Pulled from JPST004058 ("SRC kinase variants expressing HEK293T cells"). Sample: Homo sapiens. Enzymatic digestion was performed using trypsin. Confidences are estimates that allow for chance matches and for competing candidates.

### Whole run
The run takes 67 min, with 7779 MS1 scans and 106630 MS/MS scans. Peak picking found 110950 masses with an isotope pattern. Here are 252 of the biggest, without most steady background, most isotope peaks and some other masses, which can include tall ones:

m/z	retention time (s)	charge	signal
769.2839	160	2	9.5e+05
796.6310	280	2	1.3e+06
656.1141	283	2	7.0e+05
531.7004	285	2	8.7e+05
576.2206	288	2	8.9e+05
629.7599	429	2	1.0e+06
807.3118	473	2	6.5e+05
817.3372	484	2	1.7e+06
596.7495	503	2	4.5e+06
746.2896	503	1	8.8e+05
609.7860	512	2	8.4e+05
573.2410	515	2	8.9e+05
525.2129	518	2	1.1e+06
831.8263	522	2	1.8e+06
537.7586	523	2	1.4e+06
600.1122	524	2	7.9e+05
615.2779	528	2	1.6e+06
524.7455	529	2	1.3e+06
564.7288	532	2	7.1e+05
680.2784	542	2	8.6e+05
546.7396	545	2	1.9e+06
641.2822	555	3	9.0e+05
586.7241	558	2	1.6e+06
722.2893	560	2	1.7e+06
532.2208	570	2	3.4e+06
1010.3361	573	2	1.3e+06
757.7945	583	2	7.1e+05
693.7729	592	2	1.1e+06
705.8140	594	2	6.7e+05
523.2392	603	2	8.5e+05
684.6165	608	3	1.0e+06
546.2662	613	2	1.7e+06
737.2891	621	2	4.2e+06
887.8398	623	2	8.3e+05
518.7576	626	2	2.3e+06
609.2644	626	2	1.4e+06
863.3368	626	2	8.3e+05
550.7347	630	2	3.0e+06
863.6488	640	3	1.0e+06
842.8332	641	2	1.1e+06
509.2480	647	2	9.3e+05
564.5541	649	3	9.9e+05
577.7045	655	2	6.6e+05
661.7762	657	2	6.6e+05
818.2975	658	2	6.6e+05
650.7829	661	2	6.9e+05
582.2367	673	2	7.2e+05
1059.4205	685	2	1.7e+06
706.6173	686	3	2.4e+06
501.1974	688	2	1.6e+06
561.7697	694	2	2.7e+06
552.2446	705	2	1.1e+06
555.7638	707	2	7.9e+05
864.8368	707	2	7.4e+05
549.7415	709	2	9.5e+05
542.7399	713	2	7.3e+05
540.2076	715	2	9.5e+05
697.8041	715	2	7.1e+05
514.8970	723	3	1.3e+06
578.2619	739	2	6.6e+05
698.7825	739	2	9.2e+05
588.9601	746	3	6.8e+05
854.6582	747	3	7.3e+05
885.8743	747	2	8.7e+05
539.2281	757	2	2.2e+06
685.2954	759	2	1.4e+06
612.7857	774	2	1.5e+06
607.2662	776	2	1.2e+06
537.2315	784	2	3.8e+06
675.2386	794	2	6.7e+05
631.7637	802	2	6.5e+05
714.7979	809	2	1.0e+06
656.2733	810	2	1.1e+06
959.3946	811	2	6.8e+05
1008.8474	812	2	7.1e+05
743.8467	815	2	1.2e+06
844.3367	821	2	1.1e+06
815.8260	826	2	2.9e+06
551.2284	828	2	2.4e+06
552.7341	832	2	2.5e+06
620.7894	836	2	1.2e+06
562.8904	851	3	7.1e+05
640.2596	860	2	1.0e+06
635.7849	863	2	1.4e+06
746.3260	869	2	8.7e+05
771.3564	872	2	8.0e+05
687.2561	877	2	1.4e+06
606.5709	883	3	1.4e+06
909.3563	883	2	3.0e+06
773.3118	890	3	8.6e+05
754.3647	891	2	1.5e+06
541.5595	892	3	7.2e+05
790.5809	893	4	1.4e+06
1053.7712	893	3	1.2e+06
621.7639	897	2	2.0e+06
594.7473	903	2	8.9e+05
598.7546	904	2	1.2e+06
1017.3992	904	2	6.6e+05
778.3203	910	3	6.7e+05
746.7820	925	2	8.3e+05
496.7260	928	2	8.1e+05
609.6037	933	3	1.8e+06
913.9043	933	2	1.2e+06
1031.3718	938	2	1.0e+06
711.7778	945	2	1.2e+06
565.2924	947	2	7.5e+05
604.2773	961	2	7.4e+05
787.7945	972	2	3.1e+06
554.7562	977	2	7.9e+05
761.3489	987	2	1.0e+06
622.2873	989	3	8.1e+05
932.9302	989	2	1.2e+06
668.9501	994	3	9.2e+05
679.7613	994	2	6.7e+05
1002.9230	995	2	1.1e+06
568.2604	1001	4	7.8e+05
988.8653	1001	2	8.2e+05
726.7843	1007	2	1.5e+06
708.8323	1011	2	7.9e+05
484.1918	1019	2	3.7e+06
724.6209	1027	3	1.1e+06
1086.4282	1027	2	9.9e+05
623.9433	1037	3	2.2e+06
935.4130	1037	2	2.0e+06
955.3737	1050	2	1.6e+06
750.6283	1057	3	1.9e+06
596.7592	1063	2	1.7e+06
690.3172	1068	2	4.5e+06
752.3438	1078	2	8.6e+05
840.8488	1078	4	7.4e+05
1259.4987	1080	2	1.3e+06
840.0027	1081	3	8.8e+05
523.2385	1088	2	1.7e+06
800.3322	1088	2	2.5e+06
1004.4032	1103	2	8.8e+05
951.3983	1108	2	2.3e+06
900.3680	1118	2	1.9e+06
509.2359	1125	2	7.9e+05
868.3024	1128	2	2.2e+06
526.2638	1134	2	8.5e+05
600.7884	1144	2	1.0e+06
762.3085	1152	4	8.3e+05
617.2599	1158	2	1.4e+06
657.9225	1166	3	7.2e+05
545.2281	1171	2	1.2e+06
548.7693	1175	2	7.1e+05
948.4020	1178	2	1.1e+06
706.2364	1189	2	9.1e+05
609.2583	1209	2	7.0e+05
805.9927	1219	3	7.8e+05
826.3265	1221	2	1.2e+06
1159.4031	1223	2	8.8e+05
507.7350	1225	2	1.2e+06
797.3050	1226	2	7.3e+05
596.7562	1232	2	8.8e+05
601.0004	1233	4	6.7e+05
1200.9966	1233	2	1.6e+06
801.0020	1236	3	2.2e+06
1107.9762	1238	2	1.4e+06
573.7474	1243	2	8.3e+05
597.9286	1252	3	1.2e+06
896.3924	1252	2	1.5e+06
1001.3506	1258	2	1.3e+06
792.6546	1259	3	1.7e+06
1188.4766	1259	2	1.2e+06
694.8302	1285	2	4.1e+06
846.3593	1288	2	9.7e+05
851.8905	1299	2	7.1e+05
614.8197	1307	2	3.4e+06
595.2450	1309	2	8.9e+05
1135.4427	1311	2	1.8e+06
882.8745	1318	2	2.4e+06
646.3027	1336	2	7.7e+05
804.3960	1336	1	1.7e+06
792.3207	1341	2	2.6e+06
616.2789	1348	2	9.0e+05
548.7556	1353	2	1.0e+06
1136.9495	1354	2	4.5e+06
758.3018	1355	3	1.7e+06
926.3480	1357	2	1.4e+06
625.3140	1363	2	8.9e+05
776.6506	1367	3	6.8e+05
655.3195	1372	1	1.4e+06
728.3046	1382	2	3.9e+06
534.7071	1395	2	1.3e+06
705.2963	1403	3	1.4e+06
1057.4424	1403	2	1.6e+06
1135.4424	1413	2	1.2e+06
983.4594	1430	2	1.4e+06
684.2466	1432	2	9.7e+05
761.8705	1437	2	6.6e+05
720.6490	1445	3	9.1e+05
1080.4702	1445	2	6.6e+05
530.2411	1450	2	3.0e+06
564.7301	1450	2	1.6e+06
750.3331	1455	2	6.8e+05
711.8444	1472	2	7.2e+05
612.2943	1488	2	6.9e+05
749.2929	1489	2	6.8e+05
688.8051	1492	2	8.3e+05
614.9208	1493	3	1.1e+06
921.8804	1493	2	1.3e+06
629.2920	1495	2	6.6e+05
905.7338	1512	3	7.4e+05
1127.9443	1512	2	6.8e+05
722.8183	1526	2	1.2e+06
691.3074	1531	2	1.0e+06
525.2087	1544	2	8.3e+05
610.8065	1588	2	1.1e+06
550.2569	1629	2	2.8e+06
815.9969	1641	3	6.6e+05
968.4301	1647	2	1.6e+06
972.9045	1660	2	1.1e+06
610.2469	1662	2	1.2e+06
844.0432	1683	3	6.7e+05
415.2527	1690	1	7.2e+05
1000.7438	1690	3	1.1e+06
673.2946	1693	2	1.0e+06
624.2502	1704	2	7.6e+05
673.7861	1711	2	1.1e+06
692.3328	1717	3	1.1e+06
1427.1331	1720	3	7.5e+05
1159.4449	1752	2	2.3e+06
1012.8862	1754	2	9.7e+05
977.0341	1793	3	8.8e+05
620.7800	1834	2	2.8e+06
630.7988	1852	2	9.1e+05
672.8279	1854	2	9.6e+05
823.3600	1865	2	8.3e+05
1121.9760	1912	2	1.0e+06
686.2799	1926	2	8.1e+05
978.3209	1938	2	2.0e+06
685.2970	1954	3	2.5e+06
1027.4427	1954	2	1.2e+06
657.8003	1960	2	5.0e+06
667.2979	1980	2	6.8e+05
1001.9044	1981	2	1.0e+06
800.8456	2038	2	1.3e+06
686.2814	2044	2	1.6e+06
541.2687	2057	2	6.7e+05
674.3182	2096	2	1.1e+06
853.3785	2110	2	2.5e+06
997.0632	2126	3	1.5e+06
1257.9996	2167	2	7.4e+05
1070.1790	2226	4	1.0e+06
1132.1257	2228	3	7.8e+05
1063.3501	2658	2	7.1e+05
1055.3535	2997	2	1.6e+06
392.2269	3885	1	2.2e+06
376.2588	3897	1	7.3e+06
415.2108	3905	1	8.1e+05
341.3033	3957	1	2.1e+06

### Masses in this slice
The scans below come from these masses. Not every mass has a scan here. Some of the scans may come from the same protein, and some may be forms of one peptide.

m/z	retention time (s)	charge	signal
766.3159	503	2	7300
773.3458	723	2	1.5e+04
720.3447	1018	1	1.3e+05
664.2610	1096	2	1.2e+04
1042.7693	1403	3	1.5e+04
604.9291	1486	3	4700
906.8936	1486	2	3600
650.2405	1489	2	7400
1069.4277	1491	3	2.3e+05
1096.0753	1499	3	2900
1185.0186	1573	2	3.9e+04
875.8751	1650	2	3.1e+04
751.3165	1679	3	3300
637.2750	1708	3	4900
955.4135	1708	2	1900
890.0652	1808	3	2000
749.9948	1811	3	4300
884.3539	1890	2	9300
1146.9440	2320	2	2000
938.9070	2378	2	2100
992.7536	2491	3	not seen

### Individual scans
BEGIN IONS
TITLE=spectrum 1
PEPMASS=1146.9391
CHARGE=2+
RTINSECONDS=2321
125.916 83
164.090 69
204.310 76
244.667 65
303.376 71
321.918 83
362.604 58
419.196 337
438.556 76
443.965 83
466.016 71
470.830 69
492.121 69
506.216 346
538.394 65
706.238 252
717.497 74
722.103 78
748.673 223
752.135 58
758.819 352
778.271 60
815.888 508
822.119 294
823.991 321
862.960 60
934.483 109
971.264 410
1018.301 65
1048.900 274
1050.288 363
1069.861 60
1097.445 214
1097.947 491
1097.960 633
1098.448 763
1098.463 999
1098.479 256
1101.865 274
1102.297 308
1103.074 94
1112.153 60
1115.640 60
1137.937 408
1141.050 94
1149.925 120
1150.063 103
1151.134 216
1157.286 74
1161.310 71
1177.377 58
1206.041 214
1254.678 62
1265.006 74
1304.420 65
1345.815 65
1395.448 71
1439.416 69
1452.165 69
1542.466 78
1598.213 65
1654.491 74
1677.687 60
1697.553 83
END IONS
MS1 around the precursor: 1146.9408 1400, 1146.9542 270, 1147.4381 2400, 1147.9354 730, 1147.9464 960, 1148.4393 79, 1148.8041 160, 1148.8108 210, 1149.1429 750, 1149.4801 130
Ion assignments:
419.20 → y3
506.22 → y4
1018.30 → y8
1097.95 → precursor-H3PO4^2
1137.94 → precursor-H2O^2
1098.45 → precursor-H3PO4^2 iso1
Best candidate: T[Phospho]PLSFTNPLHSDDS[Phospho]DSDER - 0.20; else T[Phospho]PLSFTNPLHS[Phospho]DDSDSDER - 0.15; else TPLSFTNPLHS[Phospho]DDS[Phospho]DSDER - 0.10
The site of the modification is ambiguous.
Source protein: Tyrosine-protein phosphatase non-receptor type 12 (PTPN12, Q05209), if the peptide is right

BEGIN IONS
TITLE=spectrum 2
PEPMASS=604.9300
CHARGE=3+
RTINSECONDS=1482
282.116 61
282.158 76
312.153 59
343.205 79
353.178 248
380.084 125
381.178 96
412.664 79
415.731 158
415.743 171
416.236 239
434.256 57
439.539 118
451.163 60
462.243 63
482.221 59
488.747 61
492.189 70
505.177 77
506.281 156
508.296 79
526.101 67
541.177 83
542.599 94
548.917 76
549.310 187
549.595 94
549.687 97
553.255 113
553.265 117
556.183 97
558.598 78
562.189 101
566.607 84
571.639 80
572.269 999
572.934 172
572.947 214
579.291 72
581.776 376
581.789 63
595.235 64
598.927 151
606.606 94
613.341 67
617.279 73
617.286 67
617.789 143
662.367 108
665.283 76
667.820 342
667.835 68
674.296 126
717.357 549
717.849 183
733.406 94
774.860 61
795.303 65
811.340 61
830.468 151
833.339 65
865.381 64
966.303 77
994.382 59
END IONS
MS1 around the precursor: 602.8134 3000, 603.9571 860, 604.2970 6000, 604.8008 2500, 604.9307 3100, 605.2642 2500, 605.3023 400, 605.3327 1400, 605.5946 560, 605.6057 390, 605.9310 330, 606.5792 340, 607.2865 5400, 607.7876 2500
Ion assignments:
506.28 → y4
662.37 → y6
733.41 → y7
830.47 → y8
415.73 → y8^2
553.27 → y10^2
581.78 → y11^2
617.29 → y12^2
667.82 → y13^2
717.36 → y14^2
774.86 → y15^2
380.08 → b3
381.18 → b4-H3PO4
482.22 → b5-H3PO4
562.19 → b5-H2O
572.27 → precursor-H3PO4^3
598.93 → precursor-H2O^3
312.15 → int(PDV)
462.24 → int(PAGVH)
Best candidate: S[Phospho]PDVTAGC[Carbamidomethyl]DPAGVHPPR - 0.99
Source protein: RNA cytosine C(5)-methyltransferase NSUN2 (NSUN2, Q08J23)

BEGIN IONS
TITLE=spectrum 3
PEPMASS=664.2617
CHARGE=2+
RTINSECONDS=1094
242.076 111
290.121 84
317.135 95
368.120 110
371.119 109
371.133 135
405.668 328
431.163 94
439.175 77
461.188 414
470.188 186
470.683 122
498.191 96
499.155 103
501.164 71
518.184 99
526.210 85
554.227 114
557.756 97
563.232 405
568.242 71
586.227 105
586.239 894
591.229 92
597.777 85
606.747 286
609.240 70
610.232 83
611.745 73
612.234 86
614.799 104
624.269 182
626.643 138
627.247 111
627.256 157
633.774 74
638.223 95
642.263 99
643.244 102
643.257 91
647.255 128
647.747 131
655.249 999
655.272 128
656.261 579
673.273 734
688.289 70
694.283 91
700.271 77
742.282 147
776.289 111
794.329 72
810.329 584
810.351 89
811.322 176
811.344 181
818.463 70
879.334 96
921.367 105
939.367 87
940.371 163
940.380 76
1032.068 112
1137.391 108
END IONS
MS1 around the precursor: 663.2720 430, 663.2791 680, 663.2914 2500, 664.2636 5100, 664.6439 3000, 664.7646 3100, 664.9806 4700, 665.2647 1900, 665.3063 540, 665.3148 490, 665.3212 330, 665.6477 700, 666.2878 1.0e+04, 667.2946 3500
Ion assignments:
586.24 → y4
673.27 → y5
810.33 → y6
405.67 → y6^2
939.37 → y7
470.19 → y7^2
563.23 → y8^2
606.75 → y9^2
518.18 → b4
655.25 → b5
742.28 → b6
921.37 → y7-H2O
461.19 → y7-H2O^2
554.23 → y8-H2O^2
371.13 → b3-H2O
627.26 → a5
Best candidate: DSWEHSPY[Phospho]AR - 0.99
Source protein: RNA-binding protein 20 (RBM20, Q5T481)

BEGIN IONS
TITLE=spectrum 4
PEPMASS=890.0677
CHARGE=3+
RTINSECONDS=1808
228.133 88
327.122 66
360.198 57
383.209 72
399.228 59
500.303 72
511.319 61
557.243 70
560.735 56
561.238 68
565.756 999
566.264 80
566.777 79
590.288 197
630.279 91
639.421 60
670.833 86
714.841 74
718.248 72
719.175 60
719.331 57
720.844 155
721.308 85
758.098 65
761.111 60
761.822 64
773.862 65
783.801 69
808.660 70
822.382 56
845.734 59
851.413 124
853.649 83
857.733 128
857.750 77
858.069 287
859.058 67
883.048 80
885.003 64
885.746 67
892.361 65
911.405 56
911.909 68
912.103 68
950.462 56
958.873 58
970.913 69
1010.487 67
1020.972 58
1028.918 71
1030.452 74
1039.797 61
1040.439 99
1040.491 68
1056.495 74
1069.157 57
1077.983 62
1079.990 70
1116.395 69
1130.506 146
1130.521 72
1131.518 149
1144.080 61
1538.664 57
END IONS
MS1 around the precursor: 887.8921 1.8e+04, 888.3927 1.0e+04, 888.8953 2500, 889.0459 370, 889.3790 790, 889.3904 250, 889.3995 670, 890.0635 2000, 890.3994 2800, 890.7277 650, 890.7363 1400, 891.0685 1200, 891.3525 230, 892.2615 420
Ion assignments:
360.20 → y3
590.29 → y5
1130.51 → y10
565.76 → y10^2
1538.66 → b15
557.24 → y10-NH3^2
783.80 → y14-NH3^2
1131.52 → y10 iso1
Best candidate: EGVILTNESAAS[Phospho]TGQPDNDVTEGQR - 0.20; else EGVILTNES[Phospho]AASTGQPDNDVTEGQR - 0.15; else EGVILT[Phospho]NESAASTGQPDNDVTEGQR - 0.10; else EGVILTNESAAST[Phospho]GQPDNDVTEGQR - 0.10
The site of the modification is ambiguous.
Source protein: RNA cytosine C(5)-methyltransferase NSUN2 (NSUN2, Q08J23), if the peptide is right

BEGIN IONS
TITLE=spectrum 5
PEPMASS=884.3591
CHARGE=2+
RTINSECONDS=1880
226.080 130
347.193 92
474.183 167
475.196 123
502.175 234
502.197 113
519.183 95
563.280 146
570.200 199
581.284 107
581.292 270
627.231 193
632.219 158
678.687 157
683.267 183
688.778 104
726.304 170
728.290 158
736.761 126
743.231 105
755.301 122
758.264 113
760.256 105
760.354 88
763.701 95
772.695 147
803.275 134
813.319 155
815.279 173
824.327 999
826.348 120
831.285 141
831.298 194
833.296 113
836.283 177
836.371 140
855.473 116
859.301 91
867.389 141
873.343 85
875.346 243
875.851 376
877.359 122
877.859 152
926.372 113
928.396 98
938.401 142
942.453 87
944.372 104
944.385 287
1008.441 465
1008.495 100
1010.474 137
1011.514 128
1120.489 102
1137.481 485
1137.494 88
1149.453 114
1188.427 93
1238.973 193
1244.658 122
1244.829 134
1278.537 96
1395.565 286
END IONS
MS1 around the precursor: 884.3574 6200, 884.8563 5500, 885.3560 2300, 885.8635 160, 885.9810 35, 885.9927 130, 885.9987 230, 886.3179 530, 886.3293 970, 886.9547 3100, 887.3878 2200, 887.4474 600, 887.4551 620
Ion assignments:
347.19 → y3
581.29 → y5
824.33 → y6
1008.44 → y8
1137.48 → y9
1395.57 → y11
502.18 → b4
760.26 → b6
831.30 → b7
944.39 → b8
563.28 → y5-H2O
226.08 → b2-H2O
743.23 → b6-NH3
926.37 → b8-H2O
474.18 → a4
875.35 → precursor-H2O^2
875.85 → precursor-NH3^2
Best candidate: NEEEEEAIY[Phospho]FSAEK - 0.99
Source protein: Stromal interaction molecule 2 (STIM2, Q9P246)

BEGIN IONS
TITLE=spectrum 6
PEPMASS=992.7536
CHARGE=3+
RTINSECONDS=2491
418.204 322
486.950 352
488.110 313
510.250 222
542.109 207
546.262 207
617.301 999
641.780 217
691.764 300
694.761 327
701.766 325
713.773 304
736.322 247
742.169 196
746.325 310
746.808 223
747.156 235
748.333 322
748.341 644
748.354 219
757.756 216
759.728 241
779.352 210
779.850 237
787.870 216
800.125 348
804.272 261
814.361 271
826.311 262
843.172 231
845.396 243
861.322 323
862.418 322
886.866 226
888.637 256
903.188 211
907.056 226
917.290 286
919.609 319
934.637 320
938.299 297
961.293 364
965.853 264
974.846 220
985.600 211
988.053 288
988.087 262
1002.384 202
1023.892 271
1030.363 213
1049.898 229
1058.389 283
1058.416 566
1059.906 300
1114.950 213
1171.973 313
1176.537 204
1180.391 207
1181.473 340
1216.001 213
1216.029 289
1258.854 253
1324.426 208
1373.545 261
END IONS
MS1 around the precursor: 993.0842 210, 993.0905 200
Ion assignments:
418.20 → y3
546.26 → y4
617.30 → y5
748.34 → y6
1176.54 → y10
907.06 → y24^3
814.36 → b8
701.77 → y11-NH3^2
Best candidate: QEPLGSDSEGVNC[Carbamidomethyl]LAY[Phospho]DEAIMAQQDR - 0.85
Source protein: Ubiquitin thioesterase OTUB1 (OTUB1, Q96FW1)

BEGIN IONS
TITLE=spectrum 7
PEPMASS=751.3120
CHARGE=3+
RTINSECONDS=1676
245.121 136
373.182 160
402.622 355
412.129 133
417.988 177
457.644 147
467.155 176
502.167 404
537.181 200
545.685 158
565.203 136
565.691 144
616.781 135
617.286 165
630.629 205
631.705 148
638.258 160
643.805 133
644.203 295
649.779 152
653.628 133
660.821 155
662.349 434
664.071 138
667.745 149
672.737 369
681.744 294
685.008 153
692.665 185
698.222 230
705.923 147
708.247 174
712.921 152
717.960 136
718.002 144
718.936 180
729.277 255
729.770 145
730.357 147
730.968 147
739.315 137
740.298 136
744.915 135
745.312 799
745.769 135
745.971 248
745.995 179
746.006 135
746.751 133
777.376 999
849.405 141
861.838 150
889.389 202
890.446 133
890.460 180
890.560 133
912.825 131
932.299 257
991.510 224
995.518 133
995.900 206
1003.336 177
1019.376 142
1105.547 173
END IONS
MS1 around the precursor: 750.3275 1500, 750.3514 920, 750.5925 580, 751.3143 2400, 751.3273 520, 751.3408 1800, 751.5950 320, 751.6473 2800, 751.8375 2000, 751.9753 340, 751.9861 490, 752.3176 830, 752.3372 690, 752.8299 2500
Ion assignments:
662.35 → y6
777.38 → y7
890.46 → y8
991.51 → y9
1105.55 → y10
660.82 → y13^2
644.20 → b4
402.62 → b5^2
932.30 → b6
1003.34 → b7
502.17 → b7^2
545.69 → b8^2
681.74 → b11^2
995.90 → b17^2
245.12 → y2-NH3
373.18 → y3-H2O
457.64 → b6-H2O^2
537.18 → b8-NH3^2
565.20 → b9-H2O^2
565.69 → b9-NH3^2
672.74 → b11-H2O^2
729.28 → b12-H2O^2
729.77 → b12-NH3^2
745.31 → precursor-H2O^3
Best candidate: RY[Phospho]EDC[Carbamidomethyl]QASGNTLDSALESR - 0.99
Source protein: Zinc finger protein 711 (ZNF711, Q9Y462)

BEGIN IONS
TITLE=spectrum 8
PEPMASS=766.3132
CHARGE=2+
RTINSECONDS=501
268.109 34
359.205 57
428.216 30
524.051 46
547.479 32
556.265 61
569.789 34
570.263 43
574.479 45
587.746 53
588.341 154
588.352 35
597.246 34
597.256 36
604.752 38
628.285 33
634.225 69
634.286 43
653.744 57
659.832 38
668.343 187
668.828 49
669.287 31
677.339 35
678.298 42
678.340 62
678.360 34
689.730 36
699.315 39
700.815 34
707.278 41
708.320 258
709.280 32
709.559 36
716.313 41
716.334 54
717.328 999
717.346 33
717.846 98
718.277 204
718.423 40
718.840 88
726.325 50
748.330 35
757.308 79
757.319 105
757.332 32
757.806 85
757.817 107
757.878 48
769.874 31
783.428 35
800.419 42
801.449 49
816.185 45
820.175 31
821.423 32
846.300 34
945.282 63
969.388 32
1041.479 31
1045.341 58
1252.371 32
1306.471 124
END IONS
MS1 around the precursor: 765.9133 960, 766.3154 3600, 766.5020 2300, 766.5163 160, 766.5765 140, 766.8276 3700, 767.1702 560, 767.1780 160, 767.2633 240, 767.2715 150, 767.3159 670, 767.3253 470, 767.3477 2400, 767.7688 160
Ion assignments:
359.21 → y3
588.34 → y5
800.42 → y7
1306.47 → y11
653.74 → y11^2
1045.34 → b9
1041.48 → y10-H3PO4
604.75 → y11-H3PO4^2
634.23 → b6-H3PO4
846.30 → b8-H3PO4
717.33 → precursor-H3PO4^2
757.31 → precursor-H2O^2
757.81 → precursor-NH3^2
Best candidate: KPS[Phospho]DGS[Phospho]PDTKPSR - 0.95
Source protein: Proline-rich protein PRCC (PRCC, Q92733)

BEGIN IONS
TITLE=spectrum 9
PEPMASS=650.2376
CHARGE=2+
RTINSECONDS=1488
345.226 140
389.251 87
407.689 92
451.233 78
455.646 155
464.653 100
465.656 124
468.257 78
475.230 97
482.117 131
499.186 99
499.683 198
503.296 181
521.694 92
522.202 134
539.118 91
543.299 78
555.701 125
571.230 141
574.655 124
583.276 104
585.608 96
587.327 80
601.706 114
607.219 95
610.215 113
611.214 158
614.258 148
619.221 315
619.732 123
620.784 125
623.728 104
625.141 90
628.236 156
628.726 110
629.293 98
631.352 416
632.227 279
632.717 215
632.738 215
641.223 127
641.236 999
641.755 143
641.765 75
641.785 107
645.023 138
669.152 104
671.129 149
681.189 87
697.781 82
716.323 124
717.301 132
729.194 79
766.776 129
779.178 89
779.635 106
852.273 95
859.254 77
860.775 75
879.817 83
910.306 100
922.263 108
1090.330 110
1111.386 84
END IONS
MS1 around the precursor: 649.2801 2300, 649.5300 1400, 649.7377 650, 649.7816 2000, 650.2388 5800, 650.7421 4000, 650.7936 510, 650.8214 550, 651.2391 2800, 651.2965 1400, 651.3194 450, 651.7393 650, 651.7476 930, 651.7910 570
Ion assignments:
571.23 → y5
628.24 → y6
852.27 → y8
611.21 → y6-NH3
922.26 → y9-NH3
641.22 → precursor-H2O^2
Best candidate: TTGTSS[Phospho]GGS[Phospho]GATR - 0.20; else TTGTSS[Phospho]GGSGAT[Phospho]R - 0.15; else TTGTS[Phospho]SGGS[Phospho]GATR - 0.05; else TTGTS[Phospho]SGGSGAT[Phospho]R - 0.05
The site of the modification is ambiguous.
Source protein: Mucin-19 (MUC19, Q7Z5P9), if the peptide is right

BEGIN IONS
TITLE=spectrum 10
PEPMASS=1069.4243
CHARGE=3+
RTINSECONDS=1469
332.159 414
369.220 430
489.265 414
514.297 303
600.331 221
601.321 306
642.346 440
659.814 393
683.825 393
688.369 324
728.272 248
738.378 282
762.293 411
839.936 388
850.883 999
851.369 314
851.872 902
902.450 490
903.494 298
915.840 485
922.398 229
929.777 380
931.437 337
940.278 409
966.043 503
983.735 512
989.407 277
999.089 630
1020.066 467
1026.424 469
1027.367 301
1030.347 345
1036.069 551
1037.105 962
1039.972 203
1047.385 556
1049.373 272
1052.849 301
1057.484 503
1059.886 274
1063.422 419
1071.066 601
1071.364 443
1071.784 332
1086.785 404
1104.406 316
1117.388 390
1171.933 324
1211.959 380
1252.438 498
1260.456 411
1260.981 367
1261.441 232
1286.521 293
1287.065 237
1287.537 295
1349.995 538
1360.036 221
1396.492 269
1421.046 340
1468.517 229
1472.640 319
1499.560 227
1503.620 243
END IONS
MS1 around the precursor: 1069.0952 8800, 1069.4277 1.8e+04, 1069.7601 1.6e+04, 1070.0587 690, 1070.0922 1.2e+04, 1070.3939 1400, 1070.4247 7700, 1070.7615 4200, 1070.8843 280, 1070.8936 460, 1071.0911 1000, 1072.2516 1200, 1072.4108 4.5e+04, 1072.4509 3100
Ion assignments: no ion series assigned
Best candidate: not identified

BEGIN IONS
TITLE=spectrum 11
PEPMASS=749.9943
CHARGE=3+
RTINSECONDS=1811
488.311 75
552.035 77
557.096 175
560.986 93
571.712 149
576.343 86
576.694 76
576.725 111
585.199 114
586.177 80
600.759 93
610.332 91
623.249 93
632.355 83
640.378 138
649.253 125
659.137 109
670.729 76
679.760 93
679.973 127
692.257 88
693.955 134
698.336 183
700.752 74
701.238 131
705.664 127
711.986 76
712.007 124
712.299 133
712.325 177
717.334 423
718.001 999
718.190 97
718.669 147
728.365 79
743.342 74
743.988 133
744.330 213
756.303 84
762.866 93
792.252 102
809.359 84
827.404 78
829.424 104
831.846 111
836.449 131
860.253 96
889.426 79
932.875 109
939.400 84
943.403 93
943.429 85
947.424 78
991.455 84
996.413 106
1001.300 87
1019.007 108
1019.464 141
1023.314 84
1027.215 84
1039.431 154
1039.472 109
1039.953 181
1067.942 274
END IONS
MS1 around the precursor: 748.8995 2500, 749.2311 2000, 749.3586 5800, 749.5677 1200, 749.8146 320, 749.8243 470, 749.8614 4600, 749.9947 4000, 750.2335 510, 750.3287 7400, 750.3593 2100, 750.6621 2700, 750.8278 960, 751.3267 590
Ion assignments:
488.31 → y4
632.36 → y6
836.45 → y8
1039.43 → y19^2
1067.94 → y20^2
712.30 → y20^3
649.25 → b12^2
889.43 → y17-H3PO4^2
756.30 → b8-H3PO4
1023.31 → b10-NH3
831.85 → b17-H3PO4^2
717.33 → precursor-H3PO4^3
743.99 → precursor-H2O^3
744.33 → precursor-NH3^3
Best candidate: IGSDGS[Phospho]QEDAKEDGFGSEVIK - 0.70; else IGS[Phospho]DGSQEDAKEDGFGSEVIK - 0.15
The site of the modification is ambiguous.
Source protein: Zinc finger protein 711 (ZNF711, Q9Y462)

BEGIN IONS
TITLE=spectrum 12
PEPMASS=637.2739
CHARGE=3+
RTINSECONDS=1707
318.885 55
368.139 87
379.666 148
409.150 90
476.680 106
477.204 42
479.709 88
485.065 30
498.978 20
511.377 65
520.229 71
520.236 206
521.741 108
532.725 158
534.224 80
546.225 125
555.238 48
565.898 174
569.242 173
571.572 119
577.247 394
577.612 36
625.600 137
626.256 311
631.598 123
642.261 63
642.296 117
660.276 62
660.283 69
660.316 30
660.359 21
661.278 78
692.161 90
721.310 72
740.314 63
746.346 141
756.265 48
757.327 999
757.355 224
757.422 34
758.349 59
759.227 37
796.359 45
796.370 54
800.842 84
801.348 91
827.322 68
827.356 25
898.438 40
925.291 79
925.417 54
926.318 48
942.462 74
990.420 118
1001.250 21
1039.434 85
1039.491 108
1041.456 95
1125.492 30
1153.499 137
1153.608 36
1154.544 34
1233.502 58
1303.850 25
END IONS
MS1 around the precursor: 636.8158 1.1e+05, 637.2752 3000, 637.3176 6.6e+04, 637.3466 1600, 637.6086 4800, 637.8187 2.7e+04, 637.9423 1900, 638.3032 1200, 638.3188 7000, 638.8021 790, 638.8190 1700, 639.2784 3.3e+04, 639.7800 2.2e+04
Ion assignments:
660.28 → y4
757.33 → y5
796.36 → b6
925.42 → b7
1039.43 → b8
520.23 → b8^2
1153.50 → b9
577.25 → b9^2
642.26 → y4-H2O
740.31 → y5-NH3
1233.50 → b10-NH3
1125.49 → a9
631.60 → precursor-NH3^3
Best candidate: YFDRVDENNPEY[Phospho]LR - 0.90
Source protein: Alpha-adducin (ADD1, P35611)

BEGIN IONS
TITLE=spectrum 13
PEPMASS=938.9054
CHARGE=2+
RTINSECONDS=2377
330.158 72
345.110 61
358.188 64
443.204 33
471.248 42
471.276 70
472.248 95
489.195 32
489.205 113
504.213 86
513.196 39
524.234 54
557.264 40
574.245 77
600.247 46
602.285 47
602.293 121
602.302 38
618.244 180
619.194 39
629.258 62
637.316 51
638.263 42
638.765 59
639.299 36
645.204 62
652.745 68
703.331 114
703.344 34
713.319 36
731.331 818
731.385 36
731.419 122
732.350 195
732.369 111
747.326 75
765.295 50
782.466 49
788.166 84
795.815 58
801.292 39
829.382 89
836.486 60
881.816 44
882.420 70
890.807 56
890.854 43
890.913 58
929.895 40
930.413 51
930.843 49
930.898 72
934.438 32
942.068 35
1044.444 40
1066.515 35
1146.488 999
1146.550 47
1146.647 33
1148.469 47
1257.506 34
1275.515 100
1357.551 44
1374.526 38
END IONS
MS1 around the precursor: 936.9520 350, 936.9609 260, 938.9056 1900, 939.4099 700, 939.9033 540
Ion assignments:
1146.49 → y10
1275.52 → y11
638.26 → y11^2
489.21 → b4
602.29 → b5
731.33 → b6
1044.44 → b9
1374.53 → b11
1257.51 → y11-H2O
629.26 → y11-H2O^2
713.32 → b6-H2O
703.33 → a6
929.90 → precursor-H2O^2
471.25 → int(ELDL)
638.77 → y11^2 iso1
Best candidate: MELDLEPDTSY[Phospho]GGTLR - 0.80
Source protein: PABIR family member 2 (PABIR2, Q7Z309), if the peptide is right

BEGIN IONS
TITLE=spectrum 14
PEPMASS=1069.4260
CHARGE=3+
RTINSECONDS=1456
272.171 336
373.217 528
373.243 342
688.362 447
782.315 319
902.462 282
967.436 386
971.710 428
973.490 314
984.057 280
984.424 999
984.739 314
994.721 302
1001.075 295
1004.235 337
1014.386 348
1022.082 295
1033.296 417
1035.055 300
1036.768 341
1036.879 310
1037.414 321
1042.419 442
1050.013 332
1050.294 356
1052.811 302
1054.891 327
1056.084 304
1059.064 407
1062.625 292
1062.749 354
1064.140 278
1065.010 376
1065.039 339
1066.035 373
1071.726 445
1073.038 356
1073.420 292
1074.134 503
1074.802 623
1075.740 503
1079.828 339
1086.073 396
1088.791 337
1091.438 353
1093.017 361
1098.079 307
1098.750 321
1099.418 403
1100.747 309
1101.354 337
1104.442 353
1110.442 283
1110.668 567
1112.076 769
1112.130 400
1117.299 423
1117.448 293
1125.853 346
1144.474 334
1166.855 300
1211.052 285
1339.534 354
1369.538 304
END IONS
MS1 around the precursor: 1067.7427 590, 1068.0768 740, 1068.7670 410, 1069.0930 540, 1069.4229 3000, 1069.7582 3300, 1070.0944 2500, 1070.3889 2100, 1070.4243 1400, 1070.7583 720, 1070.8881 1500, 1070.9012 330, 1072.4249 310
Ion assignments: no ion series assigned
Best candidate: none found

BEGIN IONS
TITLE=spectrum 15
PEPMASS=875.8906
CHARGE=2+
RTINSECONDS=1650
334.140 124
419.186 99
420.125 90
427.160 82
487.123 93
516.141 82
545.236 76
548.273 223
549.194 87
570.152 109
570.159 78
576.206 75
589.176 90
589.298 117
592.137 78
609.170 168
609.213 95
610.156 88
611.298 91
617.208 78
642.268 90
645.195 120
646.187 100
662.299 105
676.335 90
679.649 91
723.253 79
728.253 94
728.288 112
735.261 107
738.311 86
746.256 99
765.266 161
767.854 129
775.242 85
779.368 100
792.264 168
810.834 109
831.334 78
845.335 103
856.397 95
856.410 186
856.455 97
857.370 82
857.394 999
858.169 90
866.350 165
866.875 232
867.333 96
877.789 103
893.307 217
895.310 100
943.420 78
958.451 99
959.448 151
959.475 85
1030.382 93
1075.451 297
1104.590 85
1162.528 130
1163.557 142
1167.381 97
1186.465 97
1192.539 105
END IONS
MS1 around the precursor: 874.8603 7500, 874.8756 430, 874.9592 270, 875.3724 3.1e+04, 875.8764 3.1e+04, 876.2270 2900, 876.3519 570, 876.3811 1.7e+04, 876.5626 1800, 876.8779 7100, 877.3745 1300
Ion assignments:
1075.45 → y8
548.27 → b5
676.34 → b6
1186.47 → y9-NH3
866.88 → precursor-H2O^2
Best candidate: YLAEAQGTY[Phospho]EELQR - 0.55; else YLAEAQGT[Phospho]YEELQR - 0.05
The site of the modification is ambiguous.
Source protein: DNA polymerase subunit gamma-1 (POLG, P54098), if the peptide is right

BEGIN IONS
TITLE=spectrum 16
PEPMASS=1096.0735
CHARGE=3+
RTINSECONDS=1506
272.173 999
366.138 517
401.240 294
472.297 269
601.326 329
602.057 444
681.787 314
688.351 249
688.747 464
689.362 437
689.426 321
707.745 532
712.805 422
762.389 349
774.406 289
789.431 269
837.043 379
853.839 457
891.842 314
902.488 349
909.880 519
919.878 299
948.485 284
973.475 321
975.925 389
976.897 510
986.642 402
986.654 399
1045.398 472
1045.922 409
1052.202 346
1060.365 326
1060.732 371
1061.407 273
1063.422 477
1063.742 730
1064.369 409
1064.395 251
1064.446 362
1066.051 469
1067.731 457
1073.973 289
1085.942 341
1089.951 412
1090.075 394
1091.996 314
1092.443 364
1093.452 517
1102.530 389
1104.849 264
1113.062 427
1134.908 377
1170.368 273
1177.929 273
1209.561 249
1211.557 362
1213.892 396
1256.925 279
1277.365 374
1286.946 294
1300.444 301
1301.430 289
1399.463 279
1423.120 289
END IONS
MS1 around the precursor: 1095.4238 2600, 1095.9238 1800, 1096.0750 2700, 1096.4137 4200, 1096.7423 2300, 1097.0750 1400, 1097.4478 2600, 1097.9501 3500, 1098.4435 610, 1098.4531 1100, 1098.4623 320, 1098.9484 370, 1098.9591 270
Ion assignments: no ion series assigned
Best candidate: unidentified

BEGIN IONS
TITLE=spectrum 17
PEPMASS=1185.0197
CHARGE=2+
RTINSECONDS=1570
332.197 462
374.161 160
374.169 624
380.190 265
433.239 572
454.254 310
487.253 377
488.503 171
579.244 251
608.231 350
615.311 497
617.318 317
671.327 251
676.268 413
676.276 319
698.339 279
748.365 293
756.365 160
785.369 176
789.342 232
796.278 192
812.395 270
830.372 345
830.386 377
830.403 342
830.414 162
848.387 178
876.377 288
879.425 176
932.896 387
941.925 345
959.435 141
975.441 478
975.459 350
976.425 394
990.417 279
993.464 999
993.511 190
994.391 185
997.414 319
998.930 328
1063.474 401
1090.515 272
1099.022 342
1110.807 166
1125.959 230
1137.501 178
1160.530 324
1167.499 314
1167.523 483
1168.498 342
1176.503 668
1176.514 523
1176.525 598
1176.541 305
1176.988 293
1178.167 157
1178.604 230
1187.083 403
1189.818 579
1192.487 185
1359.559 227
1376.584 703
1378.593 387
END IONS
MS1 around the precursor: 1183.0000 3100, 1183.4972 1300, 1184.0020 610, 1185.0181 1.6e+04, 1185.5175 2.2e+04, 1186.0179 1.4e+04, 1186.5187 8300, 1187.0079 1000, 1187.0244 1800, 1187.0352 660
Ion assignments:
332.20 → y3
433.24 → y4
676.27 → y5
789.34 → y6
876.38 → y7
990.42 → y8
1192.49 → y10
1376.58 → y12
374.17 → b4
487.25 → b5
615.31 → b6
830.40 → b8
993.46 → b9
1090.52 → b10
1359.56 → y12-NH3
932.90 → y16-H2O^2
698.34 → b7-H2O
812.40 → b8-H2O
975.46 → b9-H2O
976.43 → b9-NH3
1160.53 → b11-NH3
1176.50 → precursor-NH3^2
Best candidate: SSAQLQTNYPSSDNSLY[Phospho]TNAK - 0.99
Source protein: Isoform 2 of Protein max (MAX, P61244-2) (or a close relative)

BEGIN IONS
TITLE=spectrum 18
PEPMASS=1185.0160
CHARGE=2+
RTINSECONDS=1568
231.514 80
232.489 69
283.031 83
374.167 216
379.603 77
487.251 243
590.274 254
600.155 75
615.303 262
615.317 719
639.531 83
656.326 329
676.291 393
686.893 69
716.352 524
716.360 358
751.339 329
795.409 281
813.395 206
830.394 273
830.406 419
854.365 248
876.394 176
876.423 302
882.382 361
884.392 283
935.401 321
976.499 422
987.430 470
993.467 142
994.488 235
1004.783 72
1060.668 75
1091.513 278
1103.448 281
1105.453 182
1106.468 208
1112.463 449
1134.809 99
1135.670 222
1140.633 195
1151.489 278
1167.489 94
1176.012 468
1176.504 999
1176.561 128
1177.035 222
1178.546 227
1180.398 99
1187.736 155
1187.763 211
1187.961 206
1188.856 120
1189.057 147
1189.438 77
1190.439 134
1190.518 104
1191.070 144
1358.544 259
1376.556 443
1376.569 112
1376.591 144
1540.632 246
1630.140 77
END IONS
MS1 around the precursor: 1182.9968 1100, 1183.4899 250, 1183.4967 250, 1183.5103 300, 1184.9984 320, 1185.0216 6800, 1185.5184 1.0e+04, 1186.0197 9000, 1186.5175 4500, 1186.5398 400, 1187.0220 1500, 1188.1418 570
The same precursor as scan 17 and at about the same time. The peaks in common include scan 17's b4, b5, b6, b8, b9, y7 and y12.
Ion assignments:
876.39 → y7
1105.45 → y9
1376.57 → y12
374.17 → b4
487.25 → b5
615.30 → b6
716.36 → b7
830.41 → b8
993.47 → b9
1358.54 → y12-H2O
1176.01 → precursor-H2O^2
1176.50 → precursor-NH3^2
Best candidate: SSAQLQTNYPSSDNSLY[Phospho]TNAK - 0.75; else SSAQLQTNYPSSDNSLYT[Phospho]NAK - 0.15
The site of the modification is ambiguous.
Source protein: Isoform 2 of Protein max (MAX, P61244-2) (or a close relative)

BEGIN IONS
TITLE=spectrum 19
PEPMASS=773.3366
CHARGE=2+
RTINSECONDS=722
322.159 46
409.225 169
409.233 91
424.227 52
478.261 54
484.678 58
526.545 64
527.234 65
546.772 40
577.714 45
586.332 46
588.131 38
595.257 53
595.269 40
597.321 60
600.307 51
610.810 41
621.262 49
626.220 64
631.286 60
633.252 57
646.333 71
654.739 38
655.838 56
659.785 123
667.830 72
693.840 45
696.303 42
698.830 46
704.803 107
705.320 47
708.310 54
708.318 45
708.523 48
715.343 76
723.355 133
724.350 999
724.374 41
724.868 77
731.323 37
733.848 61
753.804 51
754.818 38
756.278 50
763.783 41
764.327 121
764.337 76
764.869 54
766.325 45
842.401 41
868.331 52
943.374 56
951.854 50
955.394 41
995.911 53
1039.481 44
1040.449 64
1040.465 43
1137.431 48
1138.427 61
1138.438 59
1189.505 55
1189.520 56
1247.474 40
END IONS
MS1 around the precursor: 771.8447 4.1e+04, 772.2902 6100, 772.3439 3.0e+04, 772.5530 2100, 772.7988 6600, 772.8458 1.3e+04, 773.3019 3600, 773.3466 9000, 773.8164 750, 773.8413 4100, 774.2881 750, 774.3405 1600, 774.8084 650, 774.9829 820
Ion assignments:
409.23 → y3
1189.51 → y10
595.26 → y10^2
1137.43 → b10
478.26 → y4-H3PO4
1039.48 → b10-H3PO4
724.35 → precursor-H3PO4^2
764.33 → precursor-H2O^2
1138.43 → b10 iso1
1138.44 → b10 iso1
Best candidate: MPQPSSGRES[Phospho]PRH - 0.65; else MPQPSS[Phospho]GRESPRH - 0.10; else MPQPS[Phospho]SGRESPRH - 0.10
The site of the modification is ambiguous.
Source protein: Isoform 2 of NADH dehydrogenase [ubiquinone] flavoprotein 3, mitochondrial (NDUFV3, P56181-2) (or a close relative)

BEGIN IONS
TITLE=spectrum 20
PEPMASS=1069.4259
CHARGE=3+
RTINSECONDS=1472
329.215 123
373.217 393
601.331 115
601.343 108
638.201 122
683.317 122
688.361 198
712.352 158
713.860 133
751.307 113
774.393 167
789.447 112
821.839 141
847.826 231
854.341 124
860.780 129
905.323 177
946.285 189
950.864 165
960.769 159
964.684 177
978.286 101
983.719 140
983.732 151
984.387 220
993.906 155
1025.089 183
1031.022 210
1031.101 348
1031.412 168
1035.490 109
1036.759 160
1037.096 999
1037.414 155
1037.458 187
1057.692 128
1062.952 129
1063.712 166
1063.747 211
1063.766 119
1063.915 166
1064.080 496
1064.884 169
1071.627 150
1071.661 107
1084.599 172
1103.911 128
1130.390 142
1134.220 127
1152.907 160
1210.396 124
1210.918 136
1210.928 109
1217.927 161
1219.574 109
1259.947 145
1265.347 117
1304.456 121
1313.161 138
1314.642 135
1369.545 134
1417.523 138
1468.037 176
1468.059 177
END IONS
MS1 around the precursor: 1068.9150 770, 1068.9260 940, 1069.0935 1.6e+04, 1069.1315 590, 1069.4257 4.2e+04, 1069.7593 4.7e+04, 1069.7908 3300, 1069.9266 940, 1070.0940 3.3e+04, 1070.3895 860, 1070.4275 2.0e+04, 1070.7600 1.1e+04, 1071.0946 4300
Ion assignments:
373.22 → y3
601.33 → y5
688.36 → y6
329.22 → b3
774.39 → b8
1035.49 → b11
854.34 → b17^2
1152.91 → b22^2
1210.40 → b23^2
1259.95 → b24^2
1417.52 → b27^2
1468.04 → b28^2
950.86 → y17-NH3^2
1103.91 → b22-H3PO4^2
1036.76 → precursor-H3PO4^3
1063.75 → precursor-NH3^3
1064.08 → precursor-NH3^3 iso1
Best candidate: KVTSPSSSSSSS[Phospho]SSDSES[Phospho]DDEADVSEVTPR - 0.10; else KVTSPSSSSSSSSSDS[Phospho]ES[Phospho]DDEADVSEVTPR - 0.10; else KVTSPSSSSSSSSS[Phospho]DSES[Phospho]DDEADVSEVTPR - 0.10; else KVTSPSSSSSSSS[Phospho]SDSES[Phospho]DDEADVSEVTPR - 0.10
The site of the modification is ambiguous.
Source protein: Isoform 2 of NADH dehydrogenase [ubiquinone] flavoprotein 3, mitochondrial (NDUFV3, P56181-2), if the peptide is right

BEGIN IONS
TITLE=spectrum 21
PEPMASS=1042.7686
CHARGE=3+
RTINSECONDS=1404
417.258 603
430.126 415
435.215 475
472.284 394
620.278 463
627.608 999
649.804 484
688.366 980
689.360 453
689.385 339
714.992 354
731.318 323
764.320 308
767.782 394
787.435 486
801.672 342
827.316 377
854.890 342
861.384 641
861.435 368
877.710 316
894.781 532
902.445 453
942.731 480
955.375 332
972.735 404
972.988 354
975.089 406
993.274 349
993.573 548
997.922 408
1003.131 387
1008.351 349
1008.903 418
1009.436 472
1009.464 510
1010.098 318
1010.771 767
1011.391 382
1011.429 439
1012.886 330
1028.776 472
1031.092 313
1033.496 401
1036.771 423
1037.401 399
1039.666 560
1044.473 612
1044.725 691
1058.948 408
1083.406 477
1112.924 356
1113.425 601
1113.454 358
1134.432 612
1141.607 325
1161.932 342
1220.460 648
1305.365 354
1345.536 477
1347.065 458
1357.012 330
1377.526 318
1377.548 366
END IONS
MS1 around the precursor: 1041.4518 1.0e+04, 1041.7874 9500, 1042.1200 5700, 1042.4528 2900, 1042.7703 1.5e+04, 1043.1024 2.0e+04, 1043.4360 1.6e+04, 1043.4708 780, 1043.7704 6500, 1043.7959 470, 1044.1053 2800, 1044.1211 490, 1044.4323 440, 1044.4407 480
Ion assignments:
472.28 → y4
688.37 → y6
787.44 → y7
902.45 → y8
1220.46 → y23^2
861.44 → b9
955.38 → b19^2
1012.89 → b20^2
1112.92 → b22^2
1377.53 → b27^2
1037.40 → y19-H2O^2
1161.93 → b23-NH3^2
1010.10 → precursor-H3PO4^3
1036.77 → precursor-H2O^3
1113.43 → b22^2 iso1
Best candidate: KVTSPSSSSSSSSSDSES[Phospho]DDEADVSEVTPR - 0.15; else KVTS[Phospho]PSSSSSSSSSDSESDDEADVSEVTPR - 0.10; else KVTSPSSSSS[Phospho]SSSSDSESDDEADVSEVTPR - 0.10; else KVTSPSSSSSS[Phospho]SSSDSESDDEADVSEVTPR - 0.10
The site of the modification is ambiguous.
Source protein: Isoform 2 of NADH dehydrogenase [ubiquinone] flavoprotein 3, mitochondrial (NDUFV3, P56181-2), if the peptide is right

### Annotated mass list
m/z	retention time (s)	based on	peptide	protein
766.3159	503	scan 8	KPS[Phospho]DGS[Phospho]PDTKPSR	PRCC
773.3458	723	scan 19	MPQPSSGRES[Phospho]PRH (site uncertain)	NDUFV3 (or a close relative)
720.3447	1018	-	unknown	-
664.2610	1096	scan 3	DSWEHSPY[Phospho]AR	RBM20
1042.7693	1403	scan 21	KVTSPSSSSSSSSSDSES[Phospho]DDEADVSEVTPR (only a guess)	NDUFV3, if the peptide is right
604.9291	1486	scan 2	S[Phospho]PDVTAGC[Carbamidomethyl]DPAGVHPPR	NSUN2
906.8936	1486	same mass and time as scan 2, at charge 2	S[Phospho]PDVTAGC[Carbamidomethyl]DPAGVHPPR	NSUN2
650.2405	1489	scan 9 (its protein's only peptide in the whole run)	TTGTSS[Phospho]GGS[Phospho]GATR (only a guess)	MUC19, if the peptide is right (rests on one peptide)
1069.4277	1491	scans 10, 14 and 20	KVTSPSSSSSSS[Phospho]SSDSES[Phospho]DDEADVSEVTPR (only a guess)	NDUFV3, if the peptide is right
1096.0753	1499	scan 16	unknown	-
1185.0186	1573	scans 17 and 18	SSAQLQTNYPSSDNSLY[Phospho]TNAK	MAX (or a close relative)
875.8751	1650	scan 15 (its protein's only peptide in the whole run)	YLAEAQGTY[Phospho]EELQR (uncertain)	POLG, if the peptide is right (rests on one peptide)
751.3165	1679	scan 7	RY[Phospho]EDC[Carbamidomethyl]QASGNTLDSALESR	ZNF711
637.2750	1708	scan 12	YFDRVDENNPEY[Phospho]LR	ADD1
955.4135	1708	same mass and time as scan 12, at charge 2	YFDRVDENNPEY[Phospho]LR	ADD1
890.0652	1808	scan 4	EGVILTNESAAS[Phospho]TGQPDNDVTEGQR (only a guess)	NSUN2, if the peptide is right
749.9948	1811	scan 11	IGSDGS[Phospho]QEDAKEDGFGSEVIK (site uncertain)	ZNF711
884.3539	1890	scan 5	NEEEEEAIY[Phospho]FSAEK	STIM2
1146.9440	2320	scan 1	T[Phospho]PLSFTNPLHSDDS[Phospho]DSDER (only a guess)	PTPN12, if the peptide is right
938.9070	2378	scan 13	MELDLEPDTSY[Phospho]GGTLR (uncertain)	PABIR2, if the peptide is right
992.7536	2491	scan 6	QEPLGSDSEGVNC[Carbamidomethyl]LAY[Phospho]DEAIMAQQDR	OTUB1

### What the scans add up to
- Scans 7 and 11: 2 peptides of Zinc finger protein 711 (ZNF711, Q9Y462). These scans cover residues 225-245 and 314-332 of its 761 residues.